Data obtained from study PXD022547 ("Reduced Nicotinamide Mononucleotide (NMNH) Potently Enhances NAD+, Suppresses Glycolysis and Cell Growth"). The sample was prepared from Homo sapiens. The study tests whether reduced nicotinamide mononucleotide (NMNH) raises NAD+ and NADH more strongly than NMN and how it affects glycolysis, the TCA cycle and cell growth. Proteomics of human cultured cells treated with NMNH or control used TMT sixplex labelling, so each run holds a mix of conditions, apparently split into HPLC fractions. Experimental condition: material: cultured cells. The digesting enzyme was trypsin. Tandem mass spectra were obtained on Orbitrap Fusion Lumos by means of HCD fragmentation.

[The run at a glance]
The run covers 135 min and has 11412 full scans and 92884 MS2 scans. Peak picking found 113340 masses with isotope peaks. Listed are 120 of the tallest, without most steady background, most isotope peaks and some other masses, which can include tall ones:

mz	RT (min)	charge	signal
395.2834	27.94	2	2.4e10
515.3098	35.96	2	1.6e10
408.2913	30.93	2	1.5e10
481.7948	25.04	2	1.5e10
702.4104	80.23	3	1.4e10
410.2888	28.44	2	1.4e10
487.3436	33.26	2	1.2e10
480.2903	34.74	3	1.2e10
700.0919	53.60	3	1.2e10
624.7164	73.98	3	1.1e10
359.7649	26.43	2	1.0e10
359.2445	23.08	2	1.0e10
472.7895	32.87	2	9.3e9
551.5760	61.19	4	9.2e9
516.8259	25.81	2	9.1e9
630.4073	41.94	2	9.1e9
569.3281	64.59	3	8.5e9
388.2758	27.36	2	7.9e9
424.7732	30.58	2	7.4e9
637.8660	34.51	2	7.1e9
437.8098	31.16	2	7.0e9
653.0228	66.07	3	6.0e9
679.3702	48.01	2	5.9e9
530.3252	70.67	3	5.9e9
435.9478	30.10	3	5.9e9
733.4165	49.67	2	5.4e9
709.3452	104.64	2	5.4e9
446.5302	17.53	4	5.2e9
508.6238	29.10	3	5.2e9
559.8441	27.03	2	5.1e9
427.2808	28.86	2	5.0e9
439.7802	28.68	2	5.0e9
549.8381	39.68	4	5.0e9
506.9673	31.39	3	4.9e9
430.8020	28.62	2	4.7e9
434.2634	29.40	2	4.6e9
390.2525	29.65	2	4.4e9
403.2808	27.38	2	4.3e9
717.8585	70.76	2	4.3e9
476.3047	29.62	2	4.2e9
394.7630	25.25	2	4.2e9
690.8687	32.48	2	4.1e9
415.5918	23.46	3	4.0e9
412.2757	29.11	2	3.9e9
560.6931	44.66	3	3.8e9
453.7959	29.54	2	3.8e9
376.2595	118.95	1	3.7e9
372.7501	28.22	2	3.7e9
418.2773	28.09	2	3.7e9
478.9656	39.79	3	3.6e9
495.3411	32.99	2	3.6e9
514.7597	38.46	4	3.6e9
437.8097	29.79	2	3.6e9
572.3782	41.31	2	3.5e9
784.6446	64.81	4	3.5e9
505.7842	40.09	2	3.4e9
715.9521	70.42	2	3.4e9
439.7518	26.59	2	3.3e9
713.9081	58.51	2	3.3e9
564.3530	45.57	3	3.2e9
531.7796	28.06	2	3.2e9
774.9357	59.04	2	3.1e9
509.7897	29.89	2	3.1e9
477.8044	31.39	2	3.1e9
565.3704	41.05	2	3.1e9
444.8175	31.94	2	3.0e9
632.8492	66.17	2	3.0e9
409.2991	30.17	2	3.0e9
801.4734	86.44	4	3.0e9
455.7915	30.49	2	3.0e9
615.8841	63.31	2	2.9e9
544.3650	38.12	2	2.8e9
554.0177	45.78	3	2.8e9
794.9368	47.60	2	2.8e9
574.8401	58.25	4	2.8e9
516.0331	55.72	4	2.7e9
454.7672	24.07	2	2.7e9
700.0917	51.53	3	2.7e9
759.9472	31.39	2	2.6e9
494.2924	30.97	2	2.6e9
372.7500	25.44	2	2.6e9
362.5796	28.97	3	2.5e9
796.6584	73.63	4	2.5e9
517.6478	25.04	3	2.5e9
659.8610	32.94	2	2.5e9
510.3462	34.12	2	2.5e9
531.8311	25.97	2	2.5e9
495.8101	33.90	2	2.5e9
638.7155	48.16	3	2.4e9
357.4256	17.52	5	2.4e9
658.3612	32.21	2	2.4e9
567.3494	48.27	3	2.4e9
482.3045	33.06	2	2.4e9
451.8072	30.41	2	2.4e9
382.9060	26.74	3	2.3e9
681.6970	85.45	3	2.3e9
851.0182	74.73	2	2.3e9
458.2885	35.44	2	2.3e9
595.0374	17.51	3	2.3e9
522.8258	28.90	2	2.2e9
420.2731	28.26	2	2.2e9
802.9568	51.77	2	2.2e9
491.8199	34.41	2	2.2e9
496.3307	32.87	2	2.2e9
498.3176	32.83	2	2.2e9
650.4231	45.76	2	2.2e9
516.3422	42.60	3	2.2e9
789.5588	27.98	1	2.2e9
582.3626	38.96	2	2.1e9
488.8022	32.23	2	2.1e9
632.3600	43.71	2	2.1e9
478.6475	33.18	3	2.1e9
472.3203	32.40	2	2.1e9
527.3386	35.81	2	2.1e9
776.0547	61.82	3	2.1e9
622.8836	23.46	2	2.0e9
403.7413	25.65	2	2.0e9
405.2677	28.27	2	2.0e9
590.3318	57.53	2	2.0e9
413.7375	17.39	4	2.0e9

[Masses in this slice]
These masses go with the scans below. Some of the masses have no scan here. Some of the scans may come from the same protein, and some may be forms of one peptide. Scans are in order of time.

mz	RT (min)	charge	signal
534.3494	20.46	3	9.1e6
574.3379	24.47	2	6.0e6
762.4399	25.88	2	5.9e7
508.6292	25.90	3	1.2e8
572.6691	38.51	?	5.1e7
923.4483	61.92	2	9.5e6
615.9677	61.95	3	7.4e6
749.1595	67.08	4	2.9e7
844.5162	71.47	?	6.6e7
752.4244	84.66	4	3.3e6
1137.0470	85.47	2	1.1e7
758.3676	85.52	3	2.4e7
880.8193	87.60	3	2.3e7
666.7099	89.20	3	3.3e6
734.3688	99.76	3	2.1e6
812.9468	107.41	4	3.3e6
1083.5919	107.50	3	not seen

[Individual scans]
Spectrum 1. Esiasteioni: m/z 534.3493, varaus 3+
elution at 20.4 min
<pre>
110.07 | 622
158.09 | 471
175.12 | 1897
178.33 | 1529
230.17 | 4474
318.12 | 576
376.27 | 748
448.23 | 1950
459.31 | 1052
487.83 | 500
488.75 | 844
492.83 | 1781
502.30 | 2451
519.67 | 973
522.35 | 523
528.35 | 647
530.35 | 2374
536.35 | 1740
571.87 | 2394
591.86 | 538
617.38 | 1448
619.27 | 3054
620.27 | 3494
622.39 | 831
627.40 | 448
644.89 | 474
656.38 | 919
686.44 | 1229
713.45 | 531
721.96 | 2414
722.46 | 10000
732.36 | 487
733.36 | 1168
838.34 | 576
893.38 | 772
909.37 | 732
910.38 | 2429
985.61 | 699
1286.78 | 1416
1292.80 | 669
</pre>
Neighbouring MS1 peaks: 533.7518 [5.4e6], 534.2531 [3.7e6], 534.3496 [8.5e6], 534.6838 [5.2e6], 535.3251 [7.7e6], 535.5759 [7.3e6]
Best match: K(+229.16)TPAK(+229.16)SPGK(+229.16)
Match confidence: 0.70
Lower-ranked matches: (+229.16)-KTPAK(+229.16)SPGK(+229.16) (0.25)
Assignments (first sequence):
<pre>
110.07 | 622 ?
158.09 | 471 ?
175.12 | 1897 ?
178.33 | 1529 ?
230.17 | 4474 intact tag
318.12 | 576 ?
376.27 | 748 y1
448.23 | 1950 ?
459.31 | 1052 b2
487.83 | 500 y5++
488.75 | 844 ?
492.83 | 1781 b5++
502.30 | 2451 ?
519.67 | 973 ?
522.35 | 523 ?
528.35 | 647 p-H2O+++
530.35 | 2374 y3
536.35 | 1740 b6++
571.87 | 2394 y7++
591.86 | 538 ?
617.38 | 1448 y4
619.27 | 3054 ?
620.27 | 3494 ?
622.39 | 831 y8++
627.40 | 448 b4
644.89 | 474 ?
656.38 | 919 ?
686.44 | 1229 ?
713.45 | 531 ?
721.96 | 2414 ?
722.46 | 10000 ?
732.36 | 487 ?
733.36 | 1168 ?
838.34 | 576 ?
893.38 | 772 ?
909.37 | 732 ?
910.38 | 2429 ?
985.61 | 699 ?
1286.78 | 1416 ?
1292.80 | 669 ?
</pre>

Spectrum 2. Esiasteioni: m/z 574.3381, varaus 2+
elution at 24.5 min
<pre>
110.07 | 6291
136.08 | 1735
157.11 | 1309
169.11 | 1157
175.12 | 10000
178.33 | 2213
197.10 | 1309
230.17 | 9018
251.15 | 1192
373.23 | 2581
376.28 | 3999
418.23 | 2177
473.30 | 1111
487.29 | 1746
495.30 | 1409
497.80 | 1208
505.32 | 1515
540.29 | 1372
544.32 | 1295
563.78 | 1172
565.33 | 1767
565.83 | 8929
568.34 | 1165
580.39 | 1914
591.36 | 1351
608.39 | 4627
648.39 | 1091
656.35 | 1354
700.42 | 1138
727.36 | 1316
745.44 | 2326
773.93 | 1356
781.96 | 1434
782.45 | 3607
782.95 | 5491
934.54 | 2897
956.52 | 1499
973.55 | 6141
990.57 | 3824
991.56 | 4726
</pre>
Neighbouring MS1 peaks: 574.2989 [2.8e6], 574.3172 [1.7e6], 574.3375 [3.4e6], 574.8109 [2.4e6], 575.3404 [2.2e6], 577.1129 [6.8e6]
Best match: RGPALLHIDR
Match confidence: 0.99
Assignments:
<pre>
110.07 | 6291 immonium H
136.08 | 1735 ?
157.11 | 1309 y1-H2O
169.11 | 1157 ?
175.12 | 10000 y1
178.33 | 2213 ?
197.10 | 1309 b2-NH3
230.17 | 9018 ?
251.15 | 1192 int. LH
373.23 | 2581 b7++
376.28 | 3999 ?
418.23 | 2177 ?
473.30 | 1111 ?
487.29 | 1746 b9++
495.30 | 1409 b5
497.80 | 1208 ?
505.32 | 1515 ?
540.29 | 1372 y4
544.32 | 1295 ?
563.78 | 1172 ?
565.33 | 1767 p-H2O++
565.83 | 8929 p-NH3++
568.34 | 1165 ?
580.39 | 1914 a6
591.36 | 1351 b6-NH3
608.39 | 4627 b6
648.39 | 1091 ?
656.35 | 1354 ?
700.42 | 1138 ?
727.36 | 1316 ?
745.44 | 2326 b7
773.93 | 1356 ?
781.96 | 1434 ?
782.45 | 3607 ?
782.95 | 5491 ?
934.54 | 2897 y8
956.52 | 1499 b9-NH3
973.55 | 6141 b9
990.57 | 3824 ?
991.56 | 4726 y9
</pre>

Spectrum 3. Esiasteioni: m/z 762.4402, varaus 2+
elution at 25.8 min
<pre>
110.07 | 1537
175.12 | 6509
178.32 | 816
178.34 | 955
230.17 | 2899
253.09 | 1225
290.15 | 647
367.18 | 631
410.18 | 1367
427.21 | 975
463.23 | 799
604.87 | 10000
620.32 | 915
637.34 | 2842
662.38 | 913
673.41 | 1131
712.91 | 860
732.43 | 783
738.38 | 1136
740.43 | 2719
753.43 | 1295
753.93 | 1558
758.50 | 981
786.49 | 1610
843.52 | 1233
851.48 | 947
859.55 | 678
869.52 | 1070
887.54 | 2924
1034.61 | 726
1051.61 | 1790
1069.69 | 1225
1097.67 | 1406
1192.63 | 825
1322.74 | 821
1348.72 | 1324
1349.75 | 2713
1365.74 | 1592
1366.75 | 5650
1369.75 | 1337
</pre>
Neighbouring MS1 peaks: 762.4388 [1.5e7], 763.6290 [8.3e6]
Best match: VTDK(+229.16)LTPIHDR
Match confidence: 0.99
Assignments:
<pre>
110.07 | 1537 immonium H
175.12 | 6509 y1
178.32 | 816 ?
178.34 | 955 ?
230.17 | 2899 intact tag
253.09 | 1225 int. HD
290.15 | 647 y2
367.18 | 631 ?
410.18 | 1367 y3-NH3
427.21 | 975 y3
463.23 | 799 int. PIHD
604.87 | 10000 y8++
620.32 | 915 y5-NH3
637.34 | 2842 y5
662.38 | 913 y9++
673.41 | 1131 b4
712.91 | 860 y10++
732.43 | 783 ?
738.38 | 1136 y6
740.43 | 2719 ?
753.43 | 1295 p-H2O++
753.93 | 1558 p-NH3++
758.50 | 981 a5
786.49 | 1610 b5
843.52 | 1233 ?
851.48 | 947 y7
859.55 | 678 a6
869.52 | 1070 b6-H2O
887.54 | 2924 b6
1034.61 | 726 ?
1051.61 | 1790 ?
1069.69 | 1225 a8
1097.67 | 1406 b8
1192.63 | 825 ?
1322.74 | 821 ?
1348.72 | 1324 ?
1349.75 | 2713 ?
1365.74 | 1592 ?
1366.75 | 5650 ?
1369.75 | 1337 ?
</pre>

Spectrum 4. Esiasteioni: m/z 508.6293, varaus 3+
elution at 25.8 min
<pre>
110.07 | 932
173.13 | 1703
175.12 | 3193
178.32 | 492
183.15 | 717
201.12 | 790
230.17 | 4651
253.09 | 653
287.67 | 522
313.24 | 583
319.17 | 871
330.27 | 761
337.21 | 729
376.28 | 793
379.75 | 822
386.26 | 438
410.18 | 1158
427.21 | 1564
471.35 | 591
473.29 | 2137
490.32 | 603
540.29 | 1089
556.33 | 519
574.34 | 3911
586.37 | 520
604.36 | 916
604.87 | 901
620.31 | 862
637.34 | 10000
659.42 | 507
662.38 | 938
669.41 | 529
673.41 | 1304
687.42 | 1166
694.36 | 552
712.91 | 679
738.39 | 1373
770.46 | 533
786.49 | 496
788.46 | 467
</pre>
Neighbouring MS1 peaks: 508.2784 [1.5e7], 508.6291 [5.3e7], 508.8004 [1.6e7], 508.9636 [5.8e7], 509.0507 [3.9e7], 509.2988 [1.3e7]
Same neutral mass as scan 3, in a different charge state and at about the same time. Shared peaks include that scan's b5, y1, y3, y5, y6, y8++, y9++ and y10++.
Best match: VTDK(+229.16)LTPIHDR
Match confidence: 0.99
Assignments:
<pre>
110.07 | 932 immonium H
173.13 | 1703 a2
175.12 | 3193 y1
178.32 | 492 ?
183.15 | 717 ?
201.12 | 790 b2
230.17 | 4651 intact tag
253.09 | 653 int. HD
287.67 | 522 ?
313.24 | 583 ?
319.17 | 871 y5++
330.27 | 761 ?
337.21 | 729 b4++
376.28 | 793 ?
379.75 | 822 ?
386.26 | 438 ?
410.18 | 1158 y3-NH3
427.21 | 1564 y3
471.35 | 591 int. K(+229.16)L
473.29 | 2137 int. DK(+229.16)
490.32 | 603 ?
540.29 | 1089 y4
556.33 | 519 int. TDK(+229.16)-H2O
574.34 | 3911 int. TDK(+229.16)
586.37 | 520 int. DK(+229.16)L
604.36 | 916 ?
604.87 | 901 y8++
620.31 | 862 y5-NH3
637.34 | 10000 y5
659.42 | 507 ?
662.38 | 938 y9++
669.41 | 529 ?
673.41 | 1304 b4
687.42 | 1166 int. TDK(+229.16)L
694.36 | 552 ?
712.91 | 679 y10++
738.39 | 1373 y6
770.46 | 533 ?
786.49 | 496 b5
788.46 | 467 ?
</pre>

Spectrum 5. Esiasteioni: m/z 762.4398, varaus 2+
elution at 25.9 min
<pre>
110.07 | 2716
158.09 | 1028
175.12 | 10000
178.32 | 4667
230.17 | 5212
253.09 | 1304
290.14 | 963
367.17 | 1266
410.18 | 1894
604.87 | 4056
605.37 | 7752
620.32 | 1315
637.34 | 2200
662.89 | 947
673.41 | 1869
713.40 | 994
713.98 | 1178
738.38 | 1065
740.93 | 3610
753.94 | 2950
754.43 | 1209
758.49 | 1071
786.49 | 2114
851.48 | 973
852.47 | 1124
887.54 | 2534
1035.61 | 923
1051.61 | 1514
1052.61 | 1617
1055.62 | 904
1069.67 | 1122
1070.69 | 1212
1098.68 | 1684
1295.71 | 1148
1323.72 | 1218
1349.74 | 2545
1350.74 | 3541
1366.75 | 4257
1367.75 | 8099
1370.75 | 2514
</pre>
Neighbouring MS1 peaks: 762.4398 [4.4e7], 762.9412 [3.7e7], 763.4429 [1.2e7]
The same precursor as scan 3 and at about the same time. Shared peaks include scan 3's b5, b6, y1, y2, y5, y6, y7 and y8++.
Best match: VTDK(+229.16)LTPIHDR
Match confidence: 0.99
Assignments:
<pre>
110.07 | 2716 immonium H
158.09 | 1028 y1-NH3
175.12 | 10000 y1
178.32 | 4667 ?
230.17 | 5212 intact tag
253.09 | 1304 ?
290.14 | 963 y2
367.17 | 1266 ?
410.18 | 1894 y3-NH3
604.87 | 4056 y8++
605.37 | 7752 ?
620.32 | 1315 y5-NH3
637.34 | 2200 y5
662.89 | 947 ?
673.41 | 1869 b4
713.40 | 994 ?
713.98 | 1178 ?
738.38 | 1065 y6
740.93 | 3610 ?
753.94 | 2950 p-NH3++
754.43 | 1209 ?
758.49 | 1071 a5
786.49 | 2114 b5
851.48 | 973 y7
852.47 | 1124 ?
887.54 | 2534 b6
1035.61 | 923 ?
1051.61 | 1514 ?
1052.61 | 1617 ?
1055.62 | 904 ?
1069.67 | 1122 ?
1070.69 | 1212 ?
1098.68 | 1684 ?
1295.71 | 1148 ?
1323.72 | 1218 ?
1349.74 | 2545 b10
1350.74 | 3541 b10 isotope
1366.75 | 4257 ?
1367.75 | 8099 ?
1370.75 | 2514 ?
</pre>

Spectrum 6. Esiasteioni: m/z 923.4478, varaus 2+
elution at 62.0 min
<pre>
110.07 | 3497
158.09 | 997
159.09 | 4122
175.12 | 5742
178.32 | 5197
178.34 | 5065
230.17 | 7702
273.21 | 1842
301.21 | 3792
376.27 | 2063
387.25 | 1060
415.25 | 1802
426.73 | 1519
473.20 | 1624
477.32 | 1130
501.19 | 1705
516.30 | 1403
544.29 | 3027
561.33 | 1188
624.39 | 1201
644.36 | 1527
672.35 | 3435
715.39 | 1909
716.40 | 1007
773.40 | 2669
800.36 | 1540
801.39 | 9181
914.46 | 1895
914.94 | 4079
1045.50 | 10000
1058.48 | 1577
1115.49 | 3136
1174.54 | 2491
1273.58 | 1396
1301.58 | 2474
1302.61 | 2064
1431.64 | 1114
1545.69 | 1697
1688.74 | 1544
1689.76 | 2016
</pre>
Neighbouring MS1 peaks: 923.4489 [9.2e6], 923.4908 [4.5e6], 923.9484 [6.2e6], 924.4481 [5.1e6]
Best match: (+229.16)-ANEQEPC(+57.02)GWWLAR
Match confidence: 0.99
Assignments:
<pre>
110.07 | 3497 ?
158.09 | 997 y1-NH3
159.09 | 4122 immonium W
175.12 | 5742 y1
178.32 | 5197 ?
178.34 | 5065 ?
230.17 | 7702 intact tag
273.21 | 1842 a1
301.21 | 3792 b1
376.27 | 2063 ?
387.25 | 1060 a2
415.25 | 1802 b2
426.73 | 1519 ?
473.20 | 1624 ?
477.32 | 1130 ?
501.19 | 1705 int. NEQE
516.30 | 1403 a3
544.29 | 3027 b3
561.33 | 1188 ?
624.39 | 1201 ?
644.36 | 1527 a4
672.35 | 3435 b4
715.39 | 1909 ?
716.40 | 1007 ?
773.40 | 2669 a5
800.36 | 1540 int. PC(+57.02)GWWL
801.39 | 9181 b5
914.46 | 1895 ?
914.94 | 4079 p-NH3++
1045.50 | 10000 y8
1058.48 | 1577 b7
1115.49 | 3136 b8
1174.54 | 2491 y9
1273.58 | 1396 a9
1301.58 | 2474 b9
1302.61 | 2064 y10
1431.64 | 1114 y11
1545.69 | 1697 y12
1688.74 | 1544 ?
1689.76 | 2016 ?
</pre>

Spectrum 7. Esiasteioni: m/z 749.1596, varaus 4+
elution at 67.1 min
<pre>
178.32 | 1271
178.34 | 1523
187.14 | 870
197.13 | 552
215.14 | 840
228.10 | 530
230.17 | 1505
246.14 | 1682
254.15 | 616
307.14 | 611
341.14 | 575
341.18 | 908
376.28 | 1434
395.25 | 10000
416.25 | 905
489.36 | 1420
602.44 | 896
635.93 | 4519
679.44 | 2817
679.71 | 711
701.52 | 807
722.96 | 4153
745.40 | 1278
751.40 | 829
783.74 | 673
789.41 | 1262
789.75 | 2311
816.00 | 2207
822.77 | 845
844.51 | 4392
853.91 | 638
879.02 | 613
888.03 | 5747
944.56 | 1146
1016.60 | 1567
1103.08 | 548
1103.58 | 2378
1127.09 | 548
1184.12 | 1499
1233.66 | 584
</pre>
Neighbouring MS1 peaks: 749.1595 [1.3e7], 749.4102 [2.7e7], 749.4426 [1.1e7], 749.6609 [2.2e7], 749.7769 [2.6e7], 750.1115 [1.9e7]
Best match: no confident match

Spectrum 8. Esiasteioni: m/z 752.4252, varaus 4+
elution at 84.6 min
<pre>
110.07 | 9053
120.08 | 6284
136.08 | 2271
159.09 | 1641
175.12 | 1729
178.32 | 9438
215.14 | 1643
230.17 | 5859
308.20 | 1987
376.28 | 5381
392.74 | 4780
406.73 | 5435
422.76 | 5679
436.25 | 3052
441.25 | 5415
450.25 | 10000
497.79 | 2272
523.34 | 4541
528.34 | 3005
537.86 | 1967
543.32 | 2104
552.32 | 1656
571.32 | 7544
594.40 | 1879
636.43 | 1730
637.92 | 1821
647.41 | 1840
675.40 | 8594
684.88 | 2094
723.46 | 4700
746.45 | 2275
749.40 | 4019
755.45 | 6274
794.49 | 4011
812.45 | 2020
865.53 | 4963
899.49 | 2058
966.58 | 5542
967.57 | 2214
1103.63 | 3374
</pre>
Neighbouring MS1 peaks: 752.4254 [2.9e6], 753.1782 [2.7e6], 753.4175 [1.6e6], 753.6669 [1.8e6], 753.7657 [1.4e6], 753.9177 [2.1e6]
Best match: (+229.16)-QLGFHSIELNEPPLVHTAASLFK(+229.16)
Match confidence: 0.99
Assignments:
<pre>
110.07 | 9053 immonium H
120.08 | 6284 immonium F
136.08 | 2271 ?
159.09 | 1641 ?
175.12 | 1729 ?
178.32 | 9438 ?
215.14 | 1643 ?
230.17 | 5859 intact tag
308.20 | 1987 int. PPL
376.28 | 5381 y1
392.74 | 4780 ?
406.73 | 5435 b5++
422.76 | 5679 ?
436.25 | 3052 ?
441.25 | 5415 b6-H2O++
450.25 | 10000 b6++
497.79 | 2272 b7-H2O++
523.34 | 4541 y2
528.34 | 3005 b3
537.86 | 1967 ?
543.32 | 2104 y8-H2O++
552.32 | 1656 y8++
571.32 | 7544 b8++
594.40 | 1879 ?
636.43 | 1730 y3
637.92 | 1821 ?
647.41 | 1840 a4
675.40 | 8594 b4
684.88 | 2094 b10++
723.46 | 4700 y4
746.45 | 2275 y12-H2O++
749.40 | 4019 b11++
755.45 | 6274 y12++
794.49 | 4011 y5
812.45 | 2020 b5
865.53 | 4963 y6
899.49 | 2058 b6
966.58 | 5542 y7
967.57 | 2214 ?
1103.63 | 3374 y8
</pre>

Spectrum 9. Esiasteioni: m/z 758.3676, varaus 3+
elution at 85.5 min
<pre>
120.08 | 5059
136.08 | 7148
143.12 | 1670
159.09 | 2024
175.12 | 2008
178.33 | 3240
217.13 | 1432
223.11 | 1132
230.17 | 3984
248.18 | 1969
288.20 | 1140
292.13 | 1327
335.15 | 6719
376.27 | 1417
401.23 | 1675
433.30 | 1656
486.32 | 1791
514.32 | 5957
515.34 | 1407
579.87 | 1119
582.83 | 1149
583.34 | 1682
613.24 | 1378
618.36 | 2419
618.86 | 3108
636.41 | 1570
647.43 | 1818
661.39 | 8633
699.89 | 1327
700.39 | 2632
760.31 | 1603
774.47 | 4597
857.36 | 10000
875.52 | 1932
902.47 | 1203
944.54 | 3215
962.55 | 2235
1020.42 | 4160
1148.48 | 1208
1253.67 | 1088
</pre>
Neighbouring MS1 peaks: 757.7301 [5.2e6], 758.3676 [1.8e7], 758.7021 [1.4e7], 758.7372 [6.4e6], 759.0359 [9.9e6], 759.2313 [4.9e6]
Best match: (+229.16)-GNIFLTSYQYPFYDC(+57.02)R
Match confidence: 0.99
Assignments:
<pre>
120.08 | 5059 immonium F
136.08 | 7148 immonium Y
143.12 | 1670 ?
159.09 | 2024 ?
175.12 | 2008 y1
178.33 | 3240 ?
217.13 | 1432 ?
223.11 | 1132 ?
230.17 | 3984 intact tag
248.18 | 1969 ?
288.20 | 1140 ?
292.13 | 1327 int. YQ
335.15 | 6719 y2
376.27 | 1417 ?
401.23 | 1675 b2
433.30 | 1656 ?
486.32 | 1791 a3
514.32 | 5957 b3
515.34 | 1407 ?
579.87 | 1119 ?
582.83 | 1149 ?
583.34 | 1682 ?
613.24 | 1378 y4
618.36 | 2419 ?
618.86 | 3108 ?
636.41 | 1570 ?
647.43 | 1818 ?
661.39 | 8633 b4
699.89 | 1327 ?
700.39 | 2632 ?
760.31 | 1603 y5
774.47 | 4597 b5
857.36 | 10000 y6
875.52 | 1932 b6
902.47 | 1203 ?
944.54 | 3215 b7-H2O
962.55 | 2235 b7
1020.42 | 4160 y7
1148.48 | 1208 y8
1253.67 | 1088 b9
</pre>

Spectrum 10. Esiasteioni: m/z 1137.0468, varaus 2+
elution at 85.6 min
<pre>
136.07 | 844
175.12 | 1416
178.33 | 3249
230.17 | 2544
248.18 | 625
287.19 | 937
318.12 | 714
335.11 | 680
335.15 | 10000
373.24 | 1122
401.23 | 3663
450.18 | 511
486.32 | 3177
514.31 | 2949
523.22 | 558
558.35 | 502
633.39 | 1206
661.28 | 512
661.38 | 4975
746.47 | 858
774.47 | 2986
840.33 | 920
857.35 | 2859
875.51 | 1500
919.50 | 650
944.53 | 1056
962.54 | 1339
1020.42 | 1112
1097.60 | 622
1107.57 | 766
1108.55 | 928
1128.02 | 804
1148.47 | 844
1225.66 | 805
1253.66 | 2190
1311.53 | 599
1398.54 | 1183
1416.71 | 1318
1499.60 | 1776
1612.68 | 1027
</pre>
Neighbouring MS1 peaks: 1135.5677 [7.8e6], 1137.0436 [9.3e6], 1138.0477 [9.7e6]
The same neutral mass as scan 9, at another charge and at about the same time. The peaks in common include scan 9's b6, b7, b9, y1, y2, y6, y7 and y8.
Best match: (+229.16)-GNIFLTSYQYPFYDC(+57.02)R
Match confidence: 0.99
Assignments:
<pre>
136.07 | 844 immonium Y
175.12 | 1416 y1
178.33 | 3249 ?
230.17 | 2544 intact tag
248.18 | 625 ?
287.19 | 937 b1
318.12 | 714 y2-NH3
335.11 | 680 ?
335.15 | 10000 y2
373.24 | 1122 a2
401.23 | 3663 b2
450.18 | 511 y3
486.32 | 3177 a3
514.31 | 2949 b3
523.22 | 558 int. PFYD
558.35 | 502 ?
633.39 | 1206 a4
661.28 | 512 ?
661.38 | 4975 b4
746.47 | 858 a5
774.47 | 2986 b5
840.33 | 920 y6-NH3
857.35 | 2859 y6
875.51 | 1500 b6
919.50 | 650 ?
944.53 | 1056 b7-H2O
962.54 | 1339 b7
1020.42 | 1112 y7
1097.60 | 622 ?
1107.57 | 766 ?
1108.55 | 928 ?
1128.02 | 804 p-H2O++
1148.47 | 844 y8
1225.66 | 805 a9
1253.66 | 2190 b9
1311.53 | 599 y9
1398.54 | 1183 y10
1416.71 | 1318 b10
1499.60 | 1776 y11
1612.68 | 1027 y12
</pre>

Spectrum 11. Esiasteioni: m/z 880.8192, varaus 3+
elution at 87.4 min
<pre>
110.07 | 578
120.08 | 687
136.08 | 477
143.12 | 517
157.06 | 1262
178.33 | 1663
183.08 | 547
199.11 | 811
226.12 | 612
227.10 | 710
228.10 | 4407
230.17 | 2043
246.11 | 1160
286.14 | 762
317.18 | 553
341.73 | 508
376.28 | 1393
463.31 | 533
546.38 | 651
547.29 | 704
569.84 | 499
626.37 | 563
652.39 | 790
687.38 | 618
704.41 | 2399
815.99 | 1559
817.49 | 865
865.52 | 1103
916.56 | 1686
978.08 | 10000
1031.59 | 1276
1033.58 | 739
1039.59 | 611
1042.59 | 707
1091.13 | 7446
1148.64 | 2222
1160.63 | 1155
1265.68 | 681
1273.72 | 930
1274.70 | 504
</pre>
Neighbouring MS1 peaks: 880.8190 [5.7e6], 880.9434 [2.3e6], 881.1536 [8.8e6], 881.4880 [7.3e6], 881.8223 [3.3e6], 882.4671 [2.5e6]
Best match: SSAVDPEPQVK(+229.16)LEDVLPLAFTR
Match confidence: 0.99
Assignments:
<pre>
110.07 | 578 ?
120.08 | 687 immonium F
136.08 | 477 ?
143.12 | 517 ?
157.06 | 1262 b2-H2O
178.33 | 1663 ?
183.08 | 547 ?
199.11 | 811 int. PE-CO
226.12 | 612 int. PQ
227.10 | 710 int. PE
228.10 | 4407 b3-H2O
230.17 | 2043 intact tag
246.11 | 1160 b3
286.14 | 762 int. AVD
317.18 | 553 ?
341.73 | 508 ?
376.28 | 1393 ?
463.31 | 533 ?
546.38 | 651 ?
547.29 | 704 ?
569.84 | 499 ?
626.37 | 563 ?
652.39 | 790 ?
687.38 | 618 y6-NH3
704.41 | 2399 y6
815.99 | 1559 y12++
817.49 | 865 y7
865.52 | 1103 y13++
916.56 | 1686 y8
978.08 | 10000 y15++
1031.59 | 1276 y9
1033.58 | 739 y16-H2O++
1039.59 | 611 ?
1042.59 | 707 y16++
1091.13 | 7446 y17++
1148.64 | 2222 y18++
1160.63 | 1155 y10
1265.68 | 681 ?
1273.72 | 930 y11
1274.70 | 504 ?
</pre>

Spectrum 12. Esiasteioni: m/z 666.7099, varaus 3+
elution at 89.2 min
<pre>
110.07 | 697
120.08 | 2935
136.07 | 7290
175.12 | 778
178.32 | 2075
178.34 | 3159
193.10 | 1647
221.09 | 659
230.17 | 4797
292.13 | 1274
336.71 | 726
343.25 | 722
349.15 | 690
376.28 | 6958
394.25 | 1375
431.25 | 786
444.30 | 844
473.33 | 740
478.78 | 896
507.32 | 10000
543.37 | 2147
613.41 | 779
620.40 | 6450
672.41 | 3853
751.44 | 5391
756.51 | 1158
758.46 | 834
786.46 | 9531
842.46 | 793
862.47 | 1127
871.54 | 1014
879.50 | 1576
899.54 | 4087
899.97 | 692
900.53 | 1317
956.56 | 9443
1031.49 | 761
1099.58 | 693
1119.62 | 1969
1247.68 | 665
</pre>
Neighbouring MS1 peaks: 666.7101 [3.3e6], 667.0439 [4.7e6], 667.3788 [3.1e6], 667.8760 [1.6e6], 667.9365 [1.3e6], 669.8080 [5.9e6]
Best match: (+229.16)-LTVENIGYQMLMK(+229.16)
Match confidence: 0.99
Assignments:
<pre>
110.07 | 697 ?
120.08 | 2935 ?
136.07 | 7290 immonium Y
175.12 | 778 ?
178.32 | 2075 ?
178.34 | 3159 ?
193.10 | 1647 int. GY-CO
221.09 | 659 int. GY
230.17 | 4797 intact tag
292.13 | 1274 int. YQ
336.71 | 726 ?
343.25 | 722 b1
349.15 | 690 int. GYQ
376.28 | 6958 y1
394.25 | 1375 ?
431.25 | 786 ?
444.30 | 844 b2
473.33 | 740 ?
478.78 | 896 ?
507.32 | 10000 y2
543.37 | 2147 b3
613.41 | 779 ?
620.40 | 6450 y3
672.41 | 3853 b4
751.44 | 5391 y4
756.51 | 1158 ?
758.46 | 834 a5
786.46 | 9531 b5
842.46 | 793 ?
862.47 | 1127 y5-NH3
871.54 | 1014 ?
879.50 | 1576 y5
899.54 | 4087 b6
899.97 | 692 ?
900.53 | 1317 ?
956.56 | 9443 b7
1031.49 | 761 ?
1099.58 | 693 y7
1119.62 | 1969 b8
1247.68 | 665 b9
</pre>

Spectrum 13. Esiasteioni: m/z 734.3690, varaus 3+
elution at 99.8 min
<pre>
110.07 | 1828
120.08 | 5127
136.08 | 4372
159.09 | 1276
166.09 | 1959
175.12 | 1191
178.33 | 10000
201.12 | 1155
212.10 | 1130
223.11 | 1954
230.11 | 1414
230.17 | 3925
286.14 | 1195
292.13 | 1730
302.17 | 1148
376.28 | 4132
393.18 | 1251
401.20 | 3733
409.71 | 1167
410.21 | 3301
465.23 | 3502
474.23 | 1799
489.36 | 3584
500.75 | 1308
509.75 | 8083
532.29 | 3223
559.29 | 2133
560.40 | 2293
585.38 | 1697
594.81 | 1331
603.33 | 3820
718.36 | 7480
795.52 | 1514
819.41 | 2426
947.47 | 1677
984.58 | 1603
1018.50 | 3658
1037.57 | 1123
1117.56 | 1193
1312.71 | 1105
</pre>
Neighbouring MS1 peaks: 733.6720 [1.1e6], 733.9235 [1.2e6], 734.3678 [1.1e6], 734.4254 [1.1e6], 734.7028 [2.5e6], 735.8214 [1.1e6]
Best match: (+229.16)-SGSAADTQAVADAVTYQLGF
Match confidence: 0.90
Assignments:
<pre>
110.07 | 1828 ?
120.08 | 5127 immonium F
136.08 | 4372 immonium Y
159.09 | 1276 ?
166.09 | 1959 y1
175.12 | 1191 ?
178.33 | 10000 ?
201.12 | 1155 ?
212.10 | 1130 int. SAA-H2O
223.11 | 1954 y2
230.11 | 1414 int. SAA
230.17 | 3925 intact tag
286.14 | 1195 int. VAD
292.13 | 1730 ?
302.17 | 1148 ?
376.28 | 4132 ?
393.18 | 1251 int. TYQ
401.20 | 3733 ?
409.71 | 1167 ?
410.21 | 3301 ?
465.23 | 3502 ?
474.23 | 1799 ?
489.36 | 3584 ?
500.75 | 1308 ?
509.75 | 8083 ?
532.29 | 3223 b4
559.29 | 2133 ?
560.40 | 2293 ?
585.38 | 1697 ?
594.81 | 1331 ?
603.33 | 3820 b5
718.36 | 7480 b6
795.52 | 1514 ?
819.41 | 2426 b7
947.47 | 1677 b8
984.58 | 1603 ?
1018.50 | 3658 b9
1037.57 | 1123 ?
1117.56 | 1193 b10
1312.71 | 1105 ?
</pre>

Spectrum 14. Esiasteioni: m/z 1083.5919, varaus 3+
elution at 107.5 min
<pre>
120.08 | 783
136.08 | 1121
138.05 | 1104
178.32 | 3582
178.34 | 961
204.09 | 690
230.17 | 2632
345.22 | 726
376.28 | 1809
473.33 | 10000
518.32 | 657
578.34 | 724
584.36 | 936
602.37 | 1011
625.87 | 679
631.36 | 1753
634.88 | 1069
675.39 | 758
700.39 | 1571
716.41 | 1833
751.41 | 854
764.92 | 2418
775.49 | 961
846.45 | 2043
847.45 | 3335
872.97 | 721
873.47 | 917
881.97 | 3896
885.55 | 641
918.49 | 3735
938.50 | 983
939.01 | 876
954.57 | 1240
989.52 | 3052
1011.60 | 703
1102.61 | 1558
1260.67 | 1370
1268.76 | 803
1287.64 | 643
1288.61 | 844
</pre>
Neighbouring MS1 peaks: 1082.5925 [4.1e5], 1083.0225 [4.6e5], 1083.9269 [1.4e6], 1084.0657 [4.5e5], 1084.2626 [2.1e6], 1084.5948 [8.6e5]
Best match: SGEK(+229.16)PLLGGSLMEYAILSAIAAMNEPK(+229.16)
Match confidence: 0.99
Assignments:
<pre>
120.08 | 783 ?
136.08 | 1121 immonium Y
138.05 | 1104 ?
178.32 | 3582 ?
178.34 | 961 ?
204.09 | 690 ?
230.17 | 2632 intact tag
345.22 | 726 ?
376.28 | 1809 y1
473.33 | 10000 y2
518.32 | 657 ?
578.34 | 724 b10++
584.36 | 936 y3-H2O
602.37 | 1011 y3
625.87 | 679 b11-H2O++
631.36 | 1753 b4
634.88 | 1069 b11++
675.39 | 758 ?
700.39 | 1571 b12++
716.41 | 1833 y4
751.41 | 854 ?
764.92 | 2418 b13++
775.49 | 961 ?
846.45 | 2043 b14++
847.45 | 3335 y5
872.97 | 721 b15-H2O++
873.47 | 917 b15-H2O++ isotope
881.97 | 3896 b15++
885.55 | 641 ?
918.49 | 3735 y6
938.50 | 983 b16++
939.01 | 876 ?
954.57 | 1240 b7
989.52 | 3052 y7
1011.60 | 703 b8
1102.61 | 1558 y8
1260.67 | 1370 y10
1268.76 | 803 b11
1287.64 | 643 ?
1288.61 | 844 ?
</pre>

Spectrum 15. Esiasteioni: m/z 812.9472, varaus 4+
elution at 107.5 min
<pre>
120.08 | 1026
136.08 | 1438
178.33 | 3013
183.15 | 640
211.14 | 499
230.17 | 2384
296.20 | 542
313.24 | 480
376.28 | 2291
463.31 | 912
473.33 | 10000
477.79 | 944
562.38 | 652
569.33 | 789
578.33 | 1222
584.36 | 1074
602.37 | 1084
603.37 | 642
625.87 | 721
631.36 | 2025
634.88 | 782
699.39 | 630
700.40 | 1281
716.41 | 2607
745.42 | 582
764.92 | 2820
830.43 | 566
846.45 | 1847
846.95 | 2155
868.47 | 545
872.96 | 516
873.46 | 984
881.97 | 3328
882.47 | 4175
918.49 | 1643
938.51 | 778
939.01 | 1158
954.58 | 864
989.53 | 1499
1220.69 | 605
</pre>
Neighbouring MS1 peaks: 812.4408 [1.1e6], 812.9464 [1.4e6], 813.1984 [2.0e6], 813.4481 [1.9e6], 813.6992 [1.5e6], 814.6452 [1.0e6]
Same neutral mass as scan 14, at another charge and at about the same time. Recurring here: scan 14's b15++, b16++, y1, y2, y3, y4, y6 and y7.
Best match: SGEK(+229.16)PLLGGSLMEYAILSAIAAMNEPK(+229.16)
Match confidence: 0.99
Assignments:
<pre>
120.08 | 1026 ?
136.08 | 1438 immonium Y
178.33 | 3013 ?
183.15 | 640 int. PL-CO
211.14 | 499 int. PL
230.17 | 2384 intact tag
296.20 | 542 ?
313.24 | 480 ?
376.28 | 2291 y1
463.31 | 912 ?
473.33 | 10000 y2
477.79 | 944 b7++
562.38 | 652 ?
569.33 | 789 b10-H2O++
578.33 | 1222 b10++
584.36 | 1074 y3-H2O
602.37 | 1084 y3
603.37 | 642 a4
625.87 | 721 b11-H2O++
631.36 | 2025 b4
634.88 | 782 b11++
699.39 | 630 y4-NH3
700.40 | 1281 b12++
716.41 | 2607 y4
745.42 | 582 ?
764.92 | 2820 b13++
830.43 | 566 y5-NH3
846.45 | 1847 b14++
846.95 | 2155 b14++ isotope
868.47 | 545 ?
872.96 | 516 b15-H2O++
873.46 | 984 b15-NH3++
881.97 | 3328 b15++
882.47 | 4175 b15++ isotope
918.49 | 1643 y6
938.51 | 778 b16++
939.01 | 1158 b16++ isotope
954.58 | 864 b7
989.53 | 1499 y7
1220.69 | 605 ?
</pre>

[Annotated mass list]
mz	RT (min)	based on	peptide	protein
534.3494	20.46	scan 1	K(+229.16)TPAK(+229.16)SPGK(+229.16) (site uncertain)	HP1BP3
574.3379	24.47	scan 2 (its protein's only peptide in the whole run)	RGPALLHIDR	ERCC6 (rests on one peptide)
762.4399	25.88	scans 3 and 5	VTDK(+229.16)LTPIHDR	PSMB6
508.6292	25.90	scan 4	VTDK(+229.16)LTPIHDR	PSMB6
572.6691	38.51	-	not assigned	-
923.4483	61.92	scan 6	(+229.16)-ANEQEPC(+57.02)GWWLAR	FXR2
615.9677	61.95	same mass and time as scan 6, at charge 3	(+229.16)-ANEQEPC(+57.02)GWWLAR	FXR2
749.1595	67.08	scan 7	not assigned	-
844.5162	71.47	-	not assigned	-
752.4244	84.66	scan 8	(+229.16)-QLGFHSIELNEPPLVHTAASLFK(+229.16)	PSMB6
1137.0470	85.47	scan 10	(+229.16)-GNIFLTSYQYPFYDC(+57.02)R	PLXNB2
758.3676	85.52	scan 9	(+229.16)-GNIFLTSYQYPFYDC(+57.02)R	PLXNB2
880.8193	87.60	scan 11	SSAVDPEPQVK(+229.16)LEDVLPLAFTR	HP1BP3
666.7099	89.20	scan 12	(+229.16)-LTVENIGYQMLMK(+229.16)	SUGP1
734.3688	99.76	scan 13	(+229.16)-SGSAADTQAVADAVTYQLGF	PSMB6
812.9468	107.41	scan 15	SGEK(+229.16)PLLGGSLMEYAILSAIAAMNEPK(+229.16)	HP1BP3
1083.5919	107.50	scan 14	SGEK(+229.16)PLLGGSLMEYAILSAIAAMNEPK(+229.16)	HP1BP3

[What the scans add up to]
- Scans 1, 11, 14 and 15: 3 peptides of Heterochromatin protein 1-binding protein 3 (HP1BP3, Q5SSJ5). These scans cover residues 248-269, 331-357 and 460-468 of its 553 residues.
- Scans 3, 4, 5, 8 and 13: 3 peptides of Proteasome subunit beta type-6 (PSMB6, P28072). These scans cover residues 64-74 and 80-118 of its 239 residues.